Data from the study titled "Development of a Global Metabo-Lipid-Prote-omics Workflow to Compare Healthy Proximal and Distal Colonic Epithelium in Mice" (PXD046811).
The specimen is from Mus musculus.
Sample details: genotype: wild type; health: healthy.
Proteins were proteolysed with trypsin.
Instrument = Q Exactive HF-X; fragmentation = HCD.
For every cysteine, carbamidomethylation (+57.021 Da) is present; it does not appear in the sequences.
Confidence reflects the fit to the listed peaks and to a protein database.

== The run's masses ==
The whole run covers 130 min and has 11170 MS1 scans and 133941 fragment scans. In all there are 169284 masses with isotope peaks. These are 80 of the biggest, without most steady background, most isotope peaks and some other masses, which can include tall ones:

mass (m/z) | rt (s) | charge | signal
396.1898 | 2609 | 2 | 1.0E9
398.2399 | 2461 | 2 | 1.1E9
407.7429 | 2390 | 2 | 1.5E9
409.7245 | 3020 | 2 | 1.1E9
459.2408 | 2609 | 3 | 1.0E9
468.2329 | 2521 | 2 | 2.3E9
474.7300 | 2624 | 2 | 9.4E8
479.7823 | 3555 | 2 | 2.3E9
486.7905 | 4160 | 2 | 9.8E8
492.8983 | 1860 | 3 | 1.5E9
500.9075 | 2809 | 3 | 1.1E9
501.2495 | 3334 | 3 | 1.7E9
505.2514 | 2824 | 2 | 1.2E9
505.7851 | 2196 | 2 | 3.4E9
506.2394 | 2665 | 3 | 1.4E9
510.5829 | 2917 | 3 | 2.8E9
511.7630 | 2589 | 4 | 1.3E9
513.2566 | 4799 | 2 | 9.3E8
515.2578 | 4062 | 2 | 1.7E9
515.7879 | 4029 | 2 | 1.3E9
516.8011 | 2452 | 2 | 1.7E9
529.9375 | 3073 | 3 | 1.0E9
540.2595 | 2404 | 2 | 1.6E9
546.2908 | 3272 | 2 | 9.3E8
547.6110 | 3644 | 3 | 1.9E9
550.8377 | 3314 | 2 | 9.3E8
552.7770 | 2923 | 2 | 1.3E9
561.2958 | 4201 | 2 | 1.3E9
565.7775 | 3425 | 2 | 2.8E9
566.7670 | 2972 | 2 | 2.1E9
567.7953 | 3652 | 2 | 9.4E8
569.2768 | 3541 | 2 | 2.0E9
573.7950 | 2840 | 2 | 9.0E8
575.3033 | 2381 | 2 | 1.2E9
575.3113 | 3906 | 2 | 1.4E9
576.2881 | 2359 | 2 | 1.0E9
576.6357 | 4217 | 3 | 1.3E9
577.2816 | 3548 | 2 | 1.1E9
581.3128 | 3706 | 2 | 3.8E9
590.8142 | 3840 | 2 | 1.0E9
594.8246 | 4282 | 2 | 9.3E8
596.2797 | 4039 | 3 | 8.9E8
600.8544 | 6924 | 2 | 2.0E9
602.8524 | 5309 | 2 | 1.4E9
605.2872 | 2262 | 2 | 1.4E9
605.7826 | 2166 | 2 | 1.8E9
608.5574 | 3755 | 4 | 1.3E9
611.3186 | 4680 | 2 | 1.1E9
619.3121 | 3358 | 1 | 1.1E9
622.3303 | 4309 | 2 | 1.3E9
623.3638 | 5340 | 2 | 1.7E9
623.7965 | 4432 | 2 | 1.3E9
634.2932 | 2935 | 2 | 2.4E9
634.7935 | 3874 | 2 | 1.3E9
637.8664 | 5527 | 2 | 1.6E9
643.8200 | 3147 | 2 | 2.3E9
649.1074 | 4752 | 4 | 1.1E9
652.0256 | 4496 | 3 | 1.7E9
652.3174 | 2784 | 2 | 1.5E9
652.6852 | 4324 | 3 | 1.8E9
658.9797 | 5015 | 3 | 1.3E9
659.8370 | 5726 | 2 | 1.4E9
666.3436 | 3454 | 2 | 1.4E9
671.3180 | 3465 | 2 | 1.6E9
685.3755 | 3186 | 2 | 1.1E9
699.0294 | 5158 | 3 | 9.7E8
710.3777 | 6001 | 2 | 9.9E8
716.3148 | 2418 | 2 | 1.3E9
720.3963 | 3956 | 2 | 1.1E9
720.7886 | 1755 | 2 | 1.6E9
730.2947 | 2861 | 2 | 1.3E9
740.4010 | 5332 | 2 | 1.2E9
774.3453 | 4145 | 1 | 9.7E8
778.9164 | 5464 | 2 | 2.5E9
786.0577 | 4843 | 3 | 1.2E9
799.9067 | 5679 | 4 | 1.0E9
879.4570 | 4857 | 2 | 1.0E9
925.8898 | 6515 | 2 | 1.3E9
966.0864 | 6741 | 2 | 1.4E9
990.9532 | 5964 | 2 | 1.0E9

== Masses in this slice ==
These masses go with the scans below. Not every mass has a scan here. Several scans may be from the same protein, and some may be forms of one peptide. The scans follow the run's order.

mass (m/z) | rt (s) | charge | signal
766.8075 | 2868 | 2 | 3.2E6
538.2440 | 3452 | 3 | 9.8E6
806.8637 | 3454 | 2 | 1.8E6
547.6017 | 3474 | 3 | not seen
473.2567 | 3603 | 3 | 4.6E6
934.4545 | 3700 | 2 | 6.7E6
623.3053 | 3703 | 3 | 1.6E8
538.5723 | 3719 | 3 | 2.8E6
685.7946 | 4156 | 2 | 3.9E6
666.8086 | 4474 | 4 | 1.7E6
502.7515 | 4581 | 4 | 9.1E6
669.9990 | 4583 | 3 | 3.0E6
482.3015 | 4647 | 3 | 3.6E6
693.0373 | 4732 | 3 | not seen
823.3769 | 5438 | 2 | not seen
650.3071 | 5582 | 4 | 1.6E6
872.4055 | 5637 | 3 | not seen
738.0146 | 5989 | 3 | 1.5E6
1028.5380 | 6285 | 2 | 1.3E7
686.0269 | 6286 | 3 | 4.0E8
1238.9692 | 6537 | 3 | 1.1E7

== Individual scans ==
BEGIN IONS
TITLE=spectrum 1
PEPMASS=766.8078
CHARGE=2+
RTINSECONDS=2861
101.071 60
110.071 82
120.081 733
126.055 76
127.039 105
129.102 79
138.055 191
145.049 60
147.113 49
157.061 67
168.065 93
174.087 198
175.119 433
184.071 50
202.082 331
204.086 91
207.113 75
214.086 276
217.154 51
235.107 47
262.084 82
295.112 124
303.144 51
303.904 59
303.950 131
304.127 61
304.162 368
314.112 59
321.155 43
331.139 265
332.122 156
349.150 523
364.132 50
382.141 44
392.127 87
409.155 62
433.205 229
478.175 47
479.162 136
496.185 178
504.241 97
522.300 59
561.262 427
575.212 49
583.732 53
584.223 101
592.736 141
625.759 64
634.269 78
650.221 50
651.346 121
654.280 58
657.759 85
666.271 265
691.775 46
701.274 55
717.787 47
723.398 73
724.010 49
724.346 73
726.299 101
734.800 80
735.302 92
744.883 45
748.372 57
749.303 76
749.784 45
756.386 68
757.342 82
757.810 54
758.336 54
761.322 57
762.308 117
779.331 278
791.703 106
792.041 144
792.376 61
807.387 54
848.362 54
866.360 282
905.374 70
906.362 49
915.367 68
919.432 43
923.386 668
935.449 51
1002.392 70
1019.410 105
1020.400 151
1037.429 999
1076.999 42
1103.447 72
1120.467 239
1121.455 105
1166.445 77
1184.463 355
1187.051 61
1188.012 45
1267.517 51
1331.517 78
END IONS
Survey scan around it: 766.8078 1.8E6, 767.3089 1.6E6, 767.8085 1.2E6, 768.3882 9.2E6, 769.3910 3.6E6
Rank 1: NSFM(ox)NGSW(diox)GAEER (confidence 90%)
Ion assignments: y9 (1037.429); Imm-F (120.081); y8 (923.386); b3 (349.150); y1 (175.119); y5 (561.262); y2 (304.162); y10 (1184.463); b2 (202.082); y7 (866.360); y6 (779.331); y11++ (666.271); b3-H2O (331.139); y10-CH4SO (1120.467); y3 (433.205); a2 (174.087); b4 (496.185); b3-NH3 (332.122); y9-NH3 (1020.400); y10++ (592.736); b4-NH3 (479.162); int. FM(ox) (295.112); y6-NH3 (762.308); y9-H2O (1019.410); y10-NH3++ (584.223); y4 (504.241); y11-NH3++ (657.759); int. M(ox)N (262.084); y11-CH4SO++ (634.269); y10-H2O (1166.445); int. SF-CO (207.113); y8-H2O (905.374); int. FM(ox)N (409.155); y6-H2O (761.322); y12-NH3++ (701.274); y10-H2O++ (583.732); int. SFM(ox)-H2O (364.132); b2-H2O (184.071); b6-NH3 (650.221); y8-NH3 (906.362); b4-H2O (478.175); int. SF (235.107); int. SFM(ox) (382.141); a3 (321.155)

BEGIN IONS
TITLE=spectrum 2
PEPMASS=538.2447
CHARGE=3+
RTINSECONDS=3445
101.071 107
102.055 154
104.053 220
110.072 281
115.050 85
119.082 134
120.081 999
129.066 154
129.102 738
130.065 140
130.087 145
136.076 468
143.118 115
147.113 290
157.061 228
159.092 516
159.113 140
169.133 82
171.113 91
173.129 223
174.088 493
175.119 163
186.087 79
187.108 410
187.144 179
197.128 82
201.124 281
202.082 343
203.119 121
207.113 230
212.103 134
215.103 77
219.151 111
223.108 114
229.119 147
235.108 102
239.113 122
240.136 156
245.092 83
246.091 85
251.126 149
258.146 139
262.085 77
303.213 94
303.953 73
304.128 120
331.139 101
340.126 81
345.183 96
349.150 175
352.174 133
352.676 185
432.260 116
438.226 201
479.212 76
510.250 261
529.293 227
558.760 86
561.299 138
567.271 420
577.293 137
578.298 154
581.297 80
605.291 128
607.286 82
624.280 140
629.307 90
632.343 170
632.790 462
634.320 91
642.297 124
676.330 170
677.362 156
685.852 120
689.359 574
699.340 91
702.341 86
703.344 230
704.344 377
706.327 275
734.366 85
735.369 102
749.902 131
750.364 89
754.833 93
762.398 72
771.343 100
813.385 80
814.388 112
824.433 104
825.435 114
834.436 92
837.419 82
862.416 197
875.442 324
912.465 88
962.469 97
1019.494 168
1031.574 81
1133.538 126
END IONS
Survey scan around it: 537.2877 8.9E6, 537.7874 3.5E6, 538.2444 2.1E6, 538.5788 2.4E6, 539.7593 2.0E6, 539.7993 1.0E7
Against scan 1, the neutral mass is about 80.11 Da heavier. Shared peaks include that scan's b2 and b3. Shifted by that mass, divided by the ion's charge: scan 1's y10++ to 632.790 (y11++ here), y11++ to 706.327 (y12++ here).
Rank 1: NSFMNGSWGAEERK (confidence 99%)
Ion assignments: Imm-F (120.081); y1-H2O (129.102); y6 (689.359); Imm-W (159.092); a2 (174.088); y11++ (632.790); y10++ (567.271); b2 (202.082); y7 (875.442); y1 (147.113); y12++ (706.327); y9++ (510.250); Imm-M (104.053); y7++ (438.226); b3 (349.150); y5 (632.343); y9 (1019.494); Imm-E (102.055); y1-NH3 (130.087); y11-NH3++ (624.280); y4 (561.299); y10 (1133.538); y3 (432.260); b3-H2O (331.139); y8 (962.469); y6++ (345.183); y2 (303.213); y10-NH3++ (558.760)

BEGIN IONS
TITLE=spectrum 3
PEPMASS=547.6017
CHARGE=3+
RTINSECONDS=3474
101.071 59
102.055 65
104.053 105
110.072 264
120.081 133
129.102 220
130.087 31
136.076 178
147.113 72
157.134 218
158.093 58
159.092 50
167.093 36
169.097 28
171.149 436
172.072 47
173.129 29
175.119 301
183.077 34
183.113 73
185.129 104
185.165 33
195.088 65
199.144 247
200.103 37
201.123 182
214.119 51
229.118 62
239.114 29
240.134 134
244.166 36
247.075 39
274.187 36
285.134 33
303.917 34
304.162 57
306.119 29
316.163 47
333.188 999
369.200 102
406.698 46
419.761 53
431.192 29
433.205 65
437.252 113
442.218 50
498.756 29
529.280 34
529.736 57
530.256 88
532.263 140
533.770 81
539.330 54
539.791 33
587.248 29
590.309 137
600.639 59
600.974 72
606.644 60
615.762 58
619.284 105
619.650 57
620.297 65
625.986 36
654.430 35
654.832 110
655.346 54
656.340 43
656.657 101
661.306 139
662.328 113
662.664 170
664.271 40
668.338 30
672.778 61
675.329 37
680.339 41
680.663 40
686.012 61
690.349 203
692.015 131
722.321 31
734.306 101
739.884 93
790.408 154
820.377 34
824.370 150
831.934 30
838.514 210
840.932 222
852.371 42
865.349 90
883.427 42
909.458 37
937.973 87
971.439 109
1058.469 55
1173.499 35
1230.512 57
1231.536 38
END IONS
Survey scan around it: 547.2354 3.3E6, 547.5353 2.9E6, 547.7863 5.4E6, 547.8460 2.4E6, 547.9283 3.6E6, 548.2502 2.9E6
Rank 1: VVVNGNSFYEYGHR (confidence 99%)
Ion assignments: a2 (171.149); y1 (175.119); Imm-H (110.072); b2 (199.144); Imm-Y (136.076); y6 (824.370); y4 (532.263); y5 (661.306); Imm-F (120.081); y7 (971.439); y3 (369.200); Imm-E (102.055); y1-NH3 (158.093); y8++ (529.736); y8 (1058.469)

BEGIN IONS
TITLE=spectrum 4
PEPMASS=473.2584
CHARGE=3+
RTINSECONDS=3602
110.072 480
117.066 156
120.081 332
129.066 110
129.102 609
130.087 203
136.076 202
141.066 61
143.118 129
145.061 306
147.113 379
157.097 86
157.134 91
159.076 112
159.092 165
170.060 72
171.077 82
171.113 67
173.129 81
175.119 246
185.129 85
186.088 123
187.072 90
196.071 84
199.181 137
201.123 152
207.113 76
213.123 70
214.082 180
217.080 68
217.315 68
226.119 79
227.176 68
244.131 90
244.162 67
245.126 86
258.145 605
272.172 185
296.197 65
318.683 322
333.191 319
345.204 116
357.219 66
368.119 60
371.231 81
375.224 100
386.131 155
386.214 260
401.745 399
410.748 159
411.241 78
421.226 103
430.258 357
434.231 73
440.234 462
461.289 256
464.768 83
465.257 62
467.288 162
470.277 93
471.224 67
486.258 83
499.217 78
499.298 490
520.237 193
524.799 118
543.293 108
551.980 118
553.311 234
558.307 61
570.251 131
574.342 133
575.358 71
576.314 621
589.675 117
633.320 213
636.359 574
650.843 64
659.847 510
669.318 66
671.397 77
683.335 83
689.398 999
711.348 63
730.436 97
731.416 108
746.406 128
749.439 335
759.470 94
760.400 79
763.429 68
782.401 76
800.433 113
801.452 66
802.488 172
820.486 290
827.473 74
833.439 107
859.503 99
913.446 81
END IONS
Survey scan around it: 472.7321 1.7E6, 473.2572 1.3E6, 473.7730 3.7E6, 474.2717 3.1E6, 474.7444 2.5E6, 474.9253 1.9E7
Rank 1: VGSS(-h2o)GDIALHLNPR (confidence 70%); or VGS(-h2o)SGDIALHLNPR (confidence 20%)
Ion assignments for the first candidate: a2 (129.102); y5 (636.359); y13++ (659.847); y4 (499.298); Imm-H (110.072); y13+++ (440.234); y6 (749.439); y5++ (318.683); y7 (820.486); y3 (386.214); y1 (175.119); y10++ (553.311); y2 (272.172); int. GSS(-h2o) (214.082); y8++ (467.288); y7++ (410.748); y9++ (524.799); y12+++ (421.226); y6++ (375.224); b3 (244.131); b2 (157.097); int. GSS(-h2o)-H2O (196.071); b3-H2O (226.119); b9 (782.401); b8 (669.318); y13-H2O++ (650.843)

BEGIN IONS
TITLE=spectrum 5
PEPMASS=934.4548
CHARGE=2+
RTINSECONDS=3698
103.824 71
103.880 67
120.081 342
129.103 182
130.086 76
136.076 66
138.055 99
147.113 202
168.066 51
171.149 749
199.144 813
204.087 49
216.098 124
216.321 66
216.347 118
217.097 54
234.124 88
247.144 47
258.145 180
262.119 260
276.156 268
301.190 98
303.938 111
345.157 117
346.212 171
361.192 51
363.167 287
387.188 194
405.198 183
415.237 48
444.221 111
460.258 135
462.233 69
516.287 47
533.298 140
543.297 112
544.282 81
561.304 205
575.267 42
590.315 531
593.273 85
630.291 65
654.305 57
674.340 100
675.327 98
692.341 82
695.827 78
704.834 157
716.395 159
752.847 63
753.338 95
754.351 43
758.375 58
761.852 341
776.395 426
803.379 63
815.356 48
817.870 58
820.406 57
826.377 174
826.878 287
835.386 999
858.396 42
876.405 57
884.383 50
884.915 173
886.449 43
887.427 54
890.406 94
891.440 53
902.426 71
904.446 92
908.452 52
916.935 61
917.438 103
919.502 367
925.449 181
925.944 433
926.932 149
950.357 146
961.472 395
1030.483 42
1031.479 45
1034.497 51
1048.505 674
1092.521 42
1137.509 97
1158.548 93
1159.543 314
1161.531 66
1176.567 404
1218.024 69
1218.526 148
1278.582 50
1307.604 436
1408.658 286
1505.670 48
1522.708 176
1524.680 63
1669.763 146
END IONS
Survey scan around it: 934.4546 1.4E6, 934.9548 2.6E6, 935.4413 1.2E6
Rank 1: VVFNTMQSGQWGKEEK (confidence 99%)
Ion assignments: y14++ (835.386); b2 (199.144); a2 (171.149); y9 (1048.505); y5 (590.315); y11 (1307.604); parent-NH3++ (925.944); y6 (776.395); y10 (1176.567); y8 (961.472); Imm-F (120.081); y13++ (761.852); y10-NH3 (1159.543); int. FNT (363.167); y14-NH3++ (826.878); y12 (1408.658); y2 (276.156); int. FN (262.119); b5 (561.304); y1 (147.113); y3-H2O (387.188); y3 (405.198); y1-H2O (129.103); parent-H2O++ (925.449); y2-H2O (258.145); y13 (1522.708); y14-H2O++ (826.377); y15++ (884.915); b3 (346.212); y12++ (704.834); y14 (1669.763); y4 (533.298); b4 (460.258); int. NT (216.098); int. FNT-H2O (345.157); b5-H2O (543.297); b6-H2O (674.340); y13-NH3++ (753.338); b8-NH3 (890.406); y10-H2O (1158.548); y7 (904.446); int. FN-CO (234.124); b6 (692.341); b5-NH3 (544.282); y12-H2O++ (695.827); y1-NH3 (130.086); int. VFNT (462.233); b7-NH3 (803.379); y13-H2O++ (752.847); y6-H2O (758.375); y15-NH3++ (876.405); b7 (820.406); y11++ (654.305); y7-NH3 (887.427); b11 (1278.582); y13-NH3 (1505.670); int. VF (247.144); y9-NH3 (1031.479); y7-H2O (886.449); b10 (1092.521)

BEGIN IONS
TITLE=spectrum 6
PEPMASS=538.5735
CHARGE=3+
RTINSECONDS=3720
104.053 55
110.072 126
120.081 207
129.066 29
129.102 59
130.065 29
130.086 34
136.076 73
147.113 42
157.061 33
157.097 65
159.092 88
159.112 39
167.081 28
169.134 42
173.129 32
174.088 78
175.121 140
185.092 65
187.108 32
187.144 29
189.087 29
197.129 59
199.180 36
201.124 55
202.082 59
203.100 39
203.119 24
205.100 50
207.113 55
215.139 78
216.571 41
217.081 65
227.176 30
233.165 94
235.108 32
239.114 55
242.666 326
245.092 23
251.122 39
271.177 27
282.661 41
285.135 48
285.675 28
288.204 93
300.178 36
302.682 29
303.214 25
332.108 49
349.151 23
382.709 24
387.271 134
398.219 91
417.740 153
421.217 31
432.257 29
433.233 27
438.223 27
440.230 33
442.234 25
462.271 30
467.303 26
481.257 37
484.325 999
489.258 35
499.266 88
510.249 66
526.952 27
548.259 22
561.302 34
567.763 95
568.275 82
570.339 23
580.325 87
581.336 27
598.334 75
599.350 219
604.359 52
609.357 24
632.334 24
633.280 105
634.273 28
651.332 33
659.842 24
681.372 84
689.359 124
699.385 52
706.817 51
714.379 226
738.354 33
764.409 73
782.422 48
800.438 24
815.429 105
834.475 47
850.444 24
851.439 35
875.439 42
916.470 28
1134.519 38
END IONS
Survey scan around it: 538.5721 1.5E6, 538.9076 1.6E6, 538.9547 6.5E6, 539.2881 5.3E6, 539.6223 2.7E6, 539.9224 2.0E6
Against scan 2, the neutral mass is about 0.99 Da heavier. The peaks in common include that scan's y2, y3, y4, y5, y6, y7, y7++ and y9++. Moved by the same mass, divided by the ion's charge: scan 2's y10 to 1134.519, y10++ to 567.763, y11++ to 633.280, y12++ to 706.817.
Rank 1: NSFMN(deam)GSWGAEERK (confidence 99%)
Ion assignments: Imm-F (120.081); y6 (689.359); y11++ (633.280); y10++ (567.763); Imm-W (159.092); a2 (174.088); y9++ (510.249); y1-H2O (129.102); b2 (202.082); Imm-M (104.053); y12++ (706.817); y7 (875.439); y1 (147.113); y10 (1134.519); y4 (561.302); y1-NH3 (130.086); y3 (432.257); y7++ (438.223); y2 (303.214); y5 (632.334); b3 (349.151)

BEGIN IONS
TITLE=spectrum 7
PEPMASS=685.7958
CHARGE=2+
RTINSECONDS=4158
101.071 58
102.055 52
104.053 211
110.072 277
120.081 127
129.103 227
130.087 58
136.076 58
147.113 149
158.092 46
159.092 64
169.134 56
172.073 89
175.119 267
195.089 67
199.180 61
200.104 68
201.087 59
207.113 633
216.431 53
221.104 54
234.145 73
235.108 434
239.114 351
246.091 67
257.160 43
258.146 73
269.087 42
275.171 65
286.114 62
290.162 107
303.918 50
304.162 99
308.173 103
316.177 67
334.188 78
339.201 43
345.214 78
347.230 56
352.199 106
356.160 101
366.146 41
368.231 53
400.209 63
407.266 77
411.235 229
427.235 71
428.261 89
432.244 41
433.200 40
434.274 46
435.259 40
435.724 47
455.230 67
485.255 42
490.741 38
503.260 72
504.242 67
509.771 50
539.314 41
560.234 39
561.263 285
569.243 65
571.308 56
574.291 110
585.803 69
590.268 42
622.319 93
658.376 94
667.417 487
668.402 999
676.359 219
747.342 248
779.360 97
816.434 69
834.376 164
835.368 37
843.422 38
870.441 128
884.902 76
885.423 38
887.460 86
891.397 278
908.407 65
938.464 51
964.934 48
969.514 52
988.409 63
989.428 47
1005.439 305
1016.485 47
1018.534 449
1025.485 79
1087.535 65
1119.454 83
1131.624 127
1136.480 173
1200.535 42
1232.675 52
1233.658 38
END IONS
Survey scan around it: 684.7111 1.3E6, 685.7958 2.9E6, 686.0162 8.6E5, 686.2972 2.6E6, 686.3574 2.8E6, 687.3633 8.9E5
Relative to scan 1, the neutral mass is about 162.02 Da lighter. Recurring here: scan 1's y1, y2, y3, y4 and y5.
Rank 1: SFMNGSWGAEER (confidence 99%)
Ion assignments: a2 (207.113); b2 (235.108); y9 (1005.439); y5 (561.263); y8 (891.397); y1 (175.119); y6 (747.342); Imm-M (104.053); y10 (1136.480); y7 (834.376); Imm-F (120.081); y2 (304.162); y10-NH3 (1119.454); y4 (504.242); Imm-W (159.092); y9-NH3 (988.409); Imm-E (102.055); y1-NH3 (158.092); b3 (366.146); y3 (433.200); y10-NH3++ (560.234)

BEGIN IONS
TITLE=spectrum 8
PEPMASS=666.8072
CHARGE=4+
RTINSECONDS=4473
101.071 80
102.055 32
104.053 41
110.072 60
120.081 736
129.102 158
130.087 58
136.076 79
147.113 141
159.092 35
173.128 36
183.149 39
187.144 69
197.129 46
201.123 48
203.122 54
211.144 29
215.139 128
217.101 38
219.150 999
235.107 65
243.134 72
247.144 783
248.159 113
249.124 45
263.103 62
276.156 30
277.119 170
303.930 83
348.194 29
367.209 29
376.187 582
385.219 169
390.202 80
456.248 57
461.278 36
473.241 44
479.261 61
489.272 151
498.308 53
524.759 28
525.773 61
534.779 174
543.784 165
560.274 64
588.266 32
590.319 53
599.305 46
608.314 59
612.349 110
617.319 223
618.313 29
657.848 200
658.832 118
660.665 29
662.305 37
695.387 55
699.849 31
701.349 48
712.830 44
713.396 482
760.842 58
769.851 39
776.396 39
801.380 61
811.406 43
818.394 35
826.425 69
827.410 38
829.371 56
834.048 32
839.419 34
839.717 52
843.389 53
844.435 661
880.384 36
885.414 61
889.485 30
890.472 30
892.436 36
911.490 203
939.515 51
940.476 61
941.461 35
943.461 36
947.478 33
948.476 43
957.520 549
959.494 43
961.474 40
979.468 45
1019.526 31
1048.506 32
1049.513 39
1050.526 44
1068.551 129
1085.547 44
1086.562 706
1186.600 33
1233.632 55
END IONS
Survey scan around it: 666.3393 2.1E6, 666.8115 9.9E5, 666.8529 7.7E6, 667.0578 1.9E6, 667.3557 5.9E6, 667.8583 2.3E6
Relative to scan 5, the neutral mass is about 796.30 Da heavier. Recurring here: scan 5's y1, y2, y5, y6, y8 and y9.
Rank 1: FDGW(diox)DKVVFNTM(ox)QSGQWGKEEK (confidence 70%); or anything else (confidence 30%)
Ion assignments: Imm-F (120.081); y1-H2O (129.102); y1 (147.113); Imm-Q (101.071); a2 (235.107); b2 (263.103); y20+++ (801.380); y1-NH3 (130.087); y13-H2O++ (760.842); y5 (590.319); y14++ (843.389); y21+++ (839.717); b8 (979.468); y12++ (712.830); Imm-M (104.053); y8 (961.474); y6 (776.396); y13++ (769.851); y9 isotope (1049.513); y11++ (662.305); y8-H2O (943.461); b7 (880.384); Imm-W (159.092); y9 (1048.506); Imm-E (102.055); y2 (276.156); y9++ (524.759)

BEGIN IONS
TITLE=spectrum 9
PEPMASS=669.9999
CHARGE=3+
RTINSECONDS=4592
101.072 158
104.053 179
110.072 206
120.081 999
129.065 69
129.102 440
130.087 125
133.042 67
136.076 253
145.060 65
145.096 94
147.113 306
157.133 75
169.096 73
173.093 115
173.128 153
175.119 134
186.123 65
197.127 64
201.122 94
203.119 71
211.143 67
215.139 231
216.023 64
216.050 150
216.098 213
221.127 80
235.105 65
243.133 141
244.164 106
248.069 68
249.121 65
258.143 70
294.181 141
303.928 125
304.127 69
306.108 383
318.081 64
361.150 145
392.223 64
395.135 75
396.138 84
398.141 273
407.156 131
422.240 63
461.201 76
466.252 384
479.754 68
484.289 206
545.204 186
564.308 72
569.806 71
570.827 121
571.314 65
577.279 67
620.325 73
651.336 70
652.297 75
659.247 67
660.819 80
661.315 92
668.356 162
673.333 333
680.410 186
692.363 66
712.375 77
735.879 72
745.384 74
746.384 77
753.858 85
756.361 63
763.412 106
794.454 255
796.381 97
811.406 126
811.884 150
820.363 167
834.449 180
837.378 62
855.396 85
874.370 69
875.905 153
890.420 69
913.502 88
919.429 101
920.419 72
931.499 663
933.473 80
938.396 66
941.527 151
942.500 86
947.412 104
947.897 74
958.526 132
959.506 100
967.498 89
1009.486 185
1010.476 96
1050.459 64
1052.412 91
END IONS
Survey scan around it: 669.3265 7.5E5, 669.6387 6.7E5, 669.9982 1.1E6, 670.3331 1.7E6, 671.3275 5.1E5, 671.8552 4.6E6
Rank 1: GKHFELVFMVM(ox)PEHYK (confidence 90%)
Ion assignments: Imm-F (120.081); y1-H2O (129.102); y5 (673.333); y1 (147.113); Imm-Y (136.076); Imm-H (110.072); Imm-M (104.053); y6 (820.363); b8 (958.526); y1-NH3 (130.087); y7 (919.429); b6 (712.375); b2-NH3 (169.096); b8++ (479.754); b2 (186.123); y8 (1050.459); y6-CH4SO (756.361)

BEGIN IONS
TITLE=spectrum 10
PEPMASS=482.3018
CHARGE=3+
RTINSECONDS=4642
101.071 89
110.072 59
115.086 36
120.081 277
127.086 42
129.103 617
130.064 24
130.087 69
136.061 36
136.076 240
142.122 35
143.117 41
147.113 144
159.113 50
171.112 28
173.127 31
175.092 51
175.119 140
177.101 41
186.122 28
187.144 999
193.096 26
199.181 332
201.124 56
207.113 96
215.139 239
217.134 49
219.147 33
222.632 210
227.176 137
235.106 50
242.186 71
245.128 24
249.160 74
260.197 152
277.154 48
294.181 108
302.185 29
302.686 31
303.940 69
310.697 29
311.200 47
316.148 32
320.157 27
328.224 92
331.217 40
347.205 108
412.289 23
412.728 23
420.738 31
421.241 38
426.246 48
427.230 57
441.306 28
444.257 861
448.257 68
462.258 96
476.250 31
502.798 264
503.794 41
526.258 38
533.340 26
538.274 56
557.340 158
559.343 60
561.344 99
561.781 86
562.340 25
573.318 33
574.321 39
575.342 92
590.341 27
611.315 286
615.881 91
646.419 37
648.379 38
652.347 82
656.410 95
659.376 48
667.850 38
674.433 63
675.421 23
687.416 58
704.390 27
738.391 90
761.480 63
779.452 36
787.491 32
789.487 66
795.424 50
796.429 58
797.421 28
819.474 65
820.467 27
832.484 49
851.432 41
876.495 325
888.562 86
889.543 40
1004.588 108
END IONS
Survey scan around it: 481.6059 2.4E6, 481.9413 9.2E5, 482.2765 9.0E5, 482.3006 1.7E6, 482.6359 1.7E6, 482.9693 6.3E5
Rank 1: TIIIKGYVLPTAR (confidence 99%)
Ion assignments: a2 (187.144); y4 (444.257); int. II-CO (199.181); y8 (876.495); y9++ (502.798); Imm-Y (136.076); b2 (215.139); y4++ (222.632); y5 (557.340); y1 (175.119); int. II (227.176); y9 (1004.588); y3 (347.205); y6 (656.410); b3 (328.224); y11++ (615.881); b8 (888.562); int. IK (242.186); int. KGYV (448.257); b7 (789.487); y7 (819.474); y10++ (559.343); y4-NH3 (427.230); y4-H2O (426.246); b4 (441.306); int. KG (186.122); int. IIKG (412.289)

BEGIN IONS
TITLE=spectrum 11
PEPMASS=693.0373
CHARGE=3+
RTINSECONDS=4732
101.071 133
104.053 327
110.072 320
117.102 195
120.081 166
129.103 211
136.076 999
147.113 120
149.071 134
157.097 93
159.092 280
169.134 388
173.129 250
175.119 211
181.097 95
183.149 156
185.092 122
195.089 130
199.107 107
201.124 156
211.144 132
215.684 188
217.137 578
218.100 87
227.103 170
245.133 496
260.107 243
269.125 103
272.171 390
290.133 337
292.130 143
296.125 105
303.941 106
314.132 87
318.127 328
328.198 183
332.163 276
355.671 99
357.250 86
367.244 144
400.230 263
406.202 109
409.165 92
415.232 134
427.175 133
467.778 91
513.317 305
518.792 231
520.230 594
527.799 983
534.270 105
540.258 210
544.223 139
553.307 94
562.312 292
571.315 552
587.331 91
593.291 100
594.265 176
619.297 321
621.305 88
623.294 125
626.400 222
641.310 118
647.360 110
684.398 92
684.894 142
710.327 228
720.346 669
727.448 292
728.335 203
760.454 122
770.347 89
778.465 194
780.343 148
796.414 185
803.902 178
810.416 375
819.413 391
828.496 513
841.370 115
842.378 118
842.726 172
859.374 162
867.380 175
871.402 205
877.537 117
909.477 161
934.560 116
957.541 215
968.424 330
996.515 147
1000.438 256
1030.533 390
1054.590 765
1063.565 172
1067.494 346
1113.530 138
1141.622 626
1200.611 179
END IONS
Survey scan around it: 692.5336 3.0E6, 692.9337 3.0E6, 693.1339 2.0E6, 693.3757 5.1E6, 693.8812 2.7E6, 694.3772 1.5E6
Rank 1: RPIPGGLSVGM(ox)SVYIQGMAK (confidence 99%)
Ion assignments: Imm-Y (136.076); y7 (810.416); Imm-M (104.053); y3-NH3 (332.163); y1-H2O (129.103); b3-H2O++ (175.119); b8 (778.465); b11-H2O (1063.565); y8 (909.477); y2-NH3 (201.124); y9 (996.515); b3 (367.244); Imm-Q (101.071); b8-H2O (760.454); y1 (147.113); y12-H2O++ (641.310); b9 (877.537); b10 (934.560); y6 (647.360); y5 (534.270); b10++ (467.778)
Likely co-fragmented peptide: LMSPETTLLQPR (2+, m/z 693.38): b2 (245.133); y2 (272.171); y3 (400.230); y4 (513.317); y5 (626.400); y6 (727.448); y7 (828.496); y8 (957.541); y9 (1054.590); y10 (1141.622)

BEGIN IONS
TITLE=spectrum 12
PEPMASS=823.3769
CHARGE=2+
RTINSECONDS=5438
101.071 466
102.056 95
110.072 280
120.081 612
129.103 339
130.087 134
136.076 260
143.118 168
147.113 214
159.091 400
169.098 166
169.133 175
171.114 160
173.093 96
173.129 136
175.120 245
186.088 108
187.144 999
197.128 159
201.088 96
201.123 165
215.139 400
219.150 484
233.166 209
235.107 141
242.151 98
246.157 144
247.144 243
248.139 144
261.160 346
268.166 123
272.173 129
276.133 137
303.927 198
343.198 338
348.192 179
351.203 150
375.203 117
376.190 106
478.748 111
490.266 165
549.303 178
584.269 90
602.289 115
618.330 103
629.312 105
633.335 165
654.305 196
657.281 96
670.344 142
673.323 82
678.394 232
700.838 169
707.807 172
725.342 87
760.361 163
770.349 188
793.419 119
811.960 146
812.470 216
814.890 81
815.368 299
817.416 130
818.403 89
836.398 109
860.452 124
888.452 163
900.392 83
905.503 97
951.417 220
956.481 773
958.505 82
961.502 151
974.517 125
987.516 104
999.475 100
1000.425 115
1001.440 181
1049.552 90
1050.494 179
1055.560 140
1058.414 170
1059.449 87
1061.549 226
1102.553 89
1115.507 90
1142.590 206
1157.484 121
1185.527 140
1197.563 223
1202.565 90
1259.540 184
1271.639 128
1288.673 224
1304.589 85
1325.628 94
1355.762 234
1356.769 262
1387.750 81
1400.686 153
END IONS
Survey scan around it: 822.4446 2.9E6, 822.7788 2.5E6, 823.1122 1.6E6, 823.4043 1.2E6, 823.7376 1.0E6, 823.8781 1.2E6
Rank 1: GQDDGADVAFHFNPR (confidence 90%)
Ion assignments: Imm-F (120.081); Imm-Q (101.071); Imm-H (110.072); y1 (175.120); y7 (888.452); y5 (670.344); y6 (817.416); y2 (272.173); b2 (186.088); y8 (987.516); y9 (1102.553); y12++ (673.323)

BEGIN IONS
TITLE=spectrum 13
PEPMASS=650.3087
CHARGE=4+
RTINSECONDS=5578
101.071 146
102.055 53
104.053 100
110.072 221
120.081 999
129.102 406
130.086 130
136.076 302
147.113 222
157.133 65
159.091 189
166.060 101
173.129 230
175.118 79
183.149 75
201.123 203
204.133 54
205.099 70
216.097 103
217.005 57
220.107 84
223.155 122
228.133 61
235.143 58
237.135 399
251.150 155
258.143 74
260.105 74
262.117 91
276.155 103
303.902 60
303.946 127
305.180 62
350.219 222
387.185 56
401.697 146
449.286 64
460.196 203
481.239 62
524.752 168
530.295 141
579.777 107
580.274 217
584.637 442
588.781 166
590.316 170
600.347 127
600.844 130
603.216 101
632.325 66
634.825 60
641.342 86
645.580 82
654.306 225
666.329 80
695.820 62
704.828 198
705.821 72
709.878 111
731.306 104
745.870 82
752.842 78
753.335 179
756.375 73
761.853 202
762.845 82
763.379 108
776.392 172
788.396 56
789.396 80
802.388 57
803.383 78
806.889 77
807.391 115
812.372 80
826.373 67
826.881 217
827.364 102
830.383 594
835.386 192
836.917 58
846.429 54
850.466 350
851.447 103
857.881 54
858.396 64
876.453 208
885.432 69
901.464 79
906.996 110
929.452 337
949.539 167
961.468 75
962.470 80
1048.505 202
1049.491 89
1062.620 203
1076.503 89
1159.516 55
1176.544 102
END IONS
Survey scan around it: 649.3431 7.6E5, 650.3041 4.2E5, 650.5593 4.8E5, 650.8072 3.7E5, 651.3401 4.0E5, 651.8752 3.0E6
Rank 1: FD(-h2o)GWDKVVFNTMQSGQWGKEEK (confidence 45%); or FDGWD(-h2o)KVVFNTMQSGQWGKEEK (confidence 45%); or anything else (confidence 10%)
Ion assignments for the first candidate: Imm-F (120.081); b7 (830.383); y1-H2O (129.102); b8 (929.452); y11++ (654.306); y1 (147.113); y14-NH3++ (826.881); y10-NH3++ (580.274); y13++ (761.853); y9 (1048.505); y12++ (704.828); y14++ (835.386); Imm-W (159.091); y13-NH3++ (753.335); y6 (776.392); y5 (590.316); y9++ (524.752); y10++ (588.781); Imm-Q (101.071); y1-NH3 (130.086); y10-H2O++ (579.777); b6 (731.306); int. NT (216.097); y2 (276.155); y10 (1176.544); b5 (603.216); Imm-M (104.053); int. FN (262.117); b9 (1076.503); b7-H2O (812.372); y8 isotope (962.470); y13-H2O++ (752.842); y8 (961.468); y2-H2O (258.143); int. MQ (260.105); y14-H2O++ (826.373); y12-H2O++ (695.820); y8++ (481.239); a7 (802.388); y3-H2O (387.185); y10-NH3 (1159.516); Imm-E (102.055)

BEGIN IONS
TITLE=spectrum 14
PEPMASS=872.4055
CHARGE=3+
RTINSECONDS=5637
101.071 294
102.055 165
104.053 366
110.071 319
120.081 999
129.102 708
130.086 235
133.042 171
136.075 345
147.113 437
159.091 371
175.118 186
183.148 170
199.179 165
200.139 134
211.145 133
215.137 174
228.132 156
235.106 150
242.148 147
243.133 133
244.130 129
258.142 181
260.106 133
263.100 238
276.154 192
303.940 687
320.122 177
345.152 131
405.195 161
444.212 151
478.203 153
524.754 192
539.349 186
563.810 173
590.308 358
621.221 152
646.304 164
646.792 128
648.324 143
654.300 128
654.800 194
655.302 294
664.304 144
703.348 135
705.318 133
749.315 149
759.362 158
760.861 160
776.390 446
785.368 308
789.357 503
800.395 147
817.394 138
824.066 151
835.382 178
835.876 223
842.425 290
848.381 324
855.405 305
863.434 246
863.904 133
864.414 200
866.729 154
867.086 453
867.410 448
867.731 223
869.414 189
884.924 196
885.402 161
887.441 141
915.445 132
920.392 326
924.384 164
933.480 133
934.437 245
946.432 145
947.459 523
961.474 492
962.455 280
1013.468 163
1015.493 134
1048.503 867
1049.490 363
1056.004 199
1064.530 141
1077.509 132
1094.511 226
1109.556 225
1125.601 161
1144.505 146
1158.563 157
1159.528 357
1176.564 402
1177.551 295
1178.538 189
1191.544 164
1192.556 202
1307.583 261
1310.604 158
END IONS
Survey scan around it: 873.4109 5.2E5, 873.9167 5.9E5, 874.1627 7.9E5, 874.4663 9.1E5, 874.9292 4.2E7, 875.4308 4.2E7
Against scan 5, the neutral mass is about 747.30 Da heavier. Recurring here: scan 5's y1, y2, y3, y5, y6, y8, y9 and y10.
Rank 1: FDGWDKVVFN(-nh3)TM(ox)QSGQWGKEEK (confidence 70%); or anything else (confidence 30%)
Ion assignments: Imm-F (120.081); y9 (1048.503); y1-H2O (129.102); b8 (947.459); y8 (961.474); y6 (776.390); y1 (147.113); y10 (1176.564); Imm-W (159.091); Imm-M (104.053); y5 (590.308); y10-NH3 (1159.528); b16++ (920.392); b7 (848.381); Imm-Q (101.071); b2 (263.100); y1-NH3 (130.086); b9 (1094.511); b10 isotope (1192.556); y2 (276.154); y9++ (524.754); y2-H2O (258.142); b3 (320.122); Imm-E (102.055); b10 (1191.544); y3 (405.195); y6-NH3 (759.362); y10-H2O (1158.563); parent-NH3+++ (866.729); b5 (621.221); y7-NH3++ (444.212); a2 (235.106); b6 (749.315); y7-NH3 (887.441); b9-NH3 (1077.509); b11++ (646.792)

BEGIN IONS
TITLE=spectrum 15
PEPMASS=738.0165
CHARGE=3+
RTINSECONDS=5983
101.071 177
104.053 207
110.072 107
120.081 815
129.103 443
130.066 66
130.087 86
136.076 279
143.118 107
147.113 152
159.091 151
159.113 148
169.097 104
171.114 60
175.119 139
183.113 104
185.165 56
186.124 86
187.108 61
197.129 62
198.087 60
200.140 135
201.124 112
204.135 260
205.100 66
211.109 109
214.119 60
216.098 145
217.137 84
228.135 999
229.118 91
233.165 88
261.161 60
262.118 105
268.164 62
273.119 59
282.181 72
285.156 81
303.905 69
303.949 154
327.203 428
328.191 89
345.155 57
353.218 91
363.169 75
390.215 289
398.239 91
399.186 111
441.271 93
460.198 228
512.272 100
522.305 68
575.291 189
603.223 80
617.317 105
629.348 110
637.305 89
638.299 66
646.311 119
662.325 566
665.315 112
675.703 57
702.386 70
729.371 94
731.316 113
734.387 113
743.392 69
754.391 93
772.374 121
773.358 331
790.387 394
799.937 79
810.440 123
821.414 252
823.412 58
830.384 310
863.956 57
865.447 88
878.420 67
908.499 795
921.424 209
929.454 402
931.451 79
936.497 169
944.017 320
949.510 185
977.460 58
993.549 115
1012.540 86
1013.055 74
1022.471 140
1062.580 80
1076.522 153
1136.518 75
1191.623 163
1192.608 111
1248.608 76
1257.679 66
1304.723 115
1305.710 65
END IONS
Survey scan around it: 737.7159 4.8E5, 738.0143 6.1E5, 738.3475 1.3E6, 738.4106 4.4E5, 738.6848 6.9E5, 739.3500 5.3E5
Rank 1: FD(-h2o)GWDKVVFNTMQSGQWGK (confidence 45%); or FDGWD(-h2o)KVVFNTMQSGQWGK (confidence 45%); or anything else (confidence 10%)
Ion assignments for the first candidate: Imm-F (120.081); y6 (662.325); y1-H2O (129.103); b8 (929.454); y7 (790.387); y7-NH3 (773.358); b7 (830.384); y3 (390.215); y2 (204.135); y8 (921.424); Imm-M (104.053); y5 (575.291); Imm-Q (101.071); b9 (1076.522); y1 (147.113); Imm-W (159.091); y9 (1022.471); y7-H2O (772.374); b11++ (646.311); b6 (731.316); b11-H2O++ (637.305); y2-H2O (186.124); y1-NH3 (130.087); b5 (603.223); int. FNT (363.169); y10 (1136.518); y2-NH3 (187.108); int. QSG (273.119); int. FNT-H2O (345.155)

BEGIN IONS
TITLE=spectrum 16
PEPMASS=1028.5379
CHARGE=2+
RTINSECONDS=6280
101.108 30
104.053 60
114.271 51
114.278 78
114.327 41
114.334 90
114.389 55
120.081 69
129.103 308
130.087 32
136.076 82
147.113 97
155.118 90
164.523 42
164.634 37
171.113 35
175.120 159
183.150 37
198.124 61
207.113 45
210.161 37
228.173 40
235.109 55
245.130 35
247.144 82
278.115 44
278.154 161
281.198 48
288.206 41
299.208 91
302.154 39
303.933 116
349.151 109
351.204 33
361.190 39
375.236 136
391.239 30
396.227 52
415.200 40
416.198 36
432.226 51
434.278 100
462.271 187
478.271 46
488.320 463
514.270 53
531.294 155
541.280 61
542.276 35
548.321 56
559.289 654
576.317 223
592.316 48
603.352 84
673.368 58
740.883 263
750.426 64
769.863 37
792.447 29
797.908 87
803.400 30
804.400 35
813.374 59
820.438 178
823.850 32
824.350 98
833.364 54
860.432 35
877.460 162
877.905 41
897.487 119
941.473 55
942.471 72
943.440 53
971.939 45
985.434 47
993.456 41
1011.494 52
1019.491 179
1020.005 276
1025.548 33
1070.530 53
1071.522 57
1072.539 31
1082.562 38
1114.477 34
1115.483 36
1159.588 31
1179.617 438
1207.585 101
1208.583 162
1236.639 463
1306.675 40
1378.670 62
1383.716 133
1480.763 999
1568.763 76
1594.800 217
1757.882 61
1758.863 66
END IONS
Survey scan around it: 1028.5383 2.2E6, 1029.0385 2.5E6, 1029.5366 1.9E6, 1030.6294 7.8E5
Rank 1: KVAYNPFGPGQFFDLSIR (confidence 99%)
Ion assignments: y13 (1480.763); b5-NH3 (559.289); y4 (488.320); y11 (1236.639); y10 (1179.617); y13++ (740.883); b5 (576.317); y14 (1594.800); b4 (462.271); b7 (820.438); b8 (877.460); y1 (175.120); y3 (375.236); y12 (1383.716); y7 (897.487); int. AYN (349.151); a4 (434.278); b3 (299.208); y14++ (797.908); y5 (603.352); Imm-Y (136.076); b14 (1568.763); Imm-F (120.081); y6 (750.426); y15 (1757.882); b6 (673.368); a5 (548.321); b17++ (941.473); int. AY (235.109); b3-H2O (281.198); int. AY-CO (207.113); int. YN (278.115); y2 (288.206); b2 (228.173); b12 (1306.675); int. PFG (302.154); y9 (1082.562); b2-H2O (210.161); int. NPFG (416.198); int. PF (245.130); b8-NH3 (860.432); int. VA (171.113); y8 (1025.548); b11 (1159.588); b7-NH3 (803.400); a1 (101.108); a7 (792.447)

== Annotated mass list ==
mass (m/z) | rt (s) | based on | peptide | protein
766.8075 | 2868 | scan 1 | NSFM(ox)NGSW(diox)GAEER | Lgals4
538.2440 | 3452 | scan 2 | NSFMNGSWGAEERK | Lgals4
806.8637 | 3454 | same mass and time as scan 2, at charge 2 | NSFMNGSWGAEERK | Lgals4
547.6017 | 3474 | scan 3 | VVVNGNSFYEYGHR | Lgals4
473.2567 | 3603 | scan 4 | VGSS(-h2o)GDIALHLNPR (site uncertain) | Lgals4
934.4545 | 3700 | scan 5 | VVFNTMQSGQWGKEEK | Lgals4
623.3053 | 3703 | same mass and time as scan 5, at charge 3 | VVFNTMQSGQWGKEEK | Lgals4
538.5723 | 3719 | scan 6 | NSFMN(deam)GSWGAEERK | Lgals4
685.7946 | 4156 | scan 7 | SFMNGSWGAEER | Lgals4
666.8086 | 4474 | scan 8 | FDGW(diox)DKVVFNTM(ox)QSGQWGKEEK (uncertain) | Lgals4, if the peptide is right
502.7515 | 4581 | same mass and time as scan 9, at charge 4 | GKHFELVFMVM(ox)PEHYK | Lgals4 (or a close relative)
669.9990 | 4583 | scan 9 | GKHFELVFMVM(ox)PEHYK | Lgals4 (or a close relative)
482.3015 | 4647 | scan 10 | TIIIKGYVLPTAR | Lgals4
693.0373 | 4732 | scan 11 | RPIPGGLSVGM(ox)SVYIQGMAK | Lgals4
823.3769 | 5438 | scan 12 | GQDDGADVAFHFNPR | Lgals4 (or a close relative)
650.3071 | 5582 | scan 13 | FD(-h2o)GWDKVVFNTMQSGQWGKEEK (site uncertain) | Lgals4
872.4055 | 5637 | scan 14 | FDGWDKVVFN(-nh3)TM(ox)QSGQWGKEEK (uncertain) | Lgals4, if the peptide is right
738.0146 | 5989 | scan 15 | FD(-h2o)GWDKVVFNTMQSGQWGK (site uncertain) | Lgals4
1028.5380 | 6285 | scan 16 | KVAYNPFGPGQFFDLSIR | Lgals4
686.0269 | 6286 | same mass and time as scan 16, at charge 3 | KVAYNPFGPGQFFDLSIR | Lgals4
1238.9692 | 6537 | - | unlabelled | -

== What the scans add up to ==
- Scans 1, 2, 3, 4, 5, 6, 7, 9, 10, 11, 12, 13, 15 and 16: 13 peptides of Galectin-4 (Lgals4, Q8K419). These scans cover residues 21-40, 53-89, 98-127, 211-223, 231-244 and 252-282 of its 326 residues. 2 of the peptides could also come from a close relative. Scans 8 and 14 may belong here too.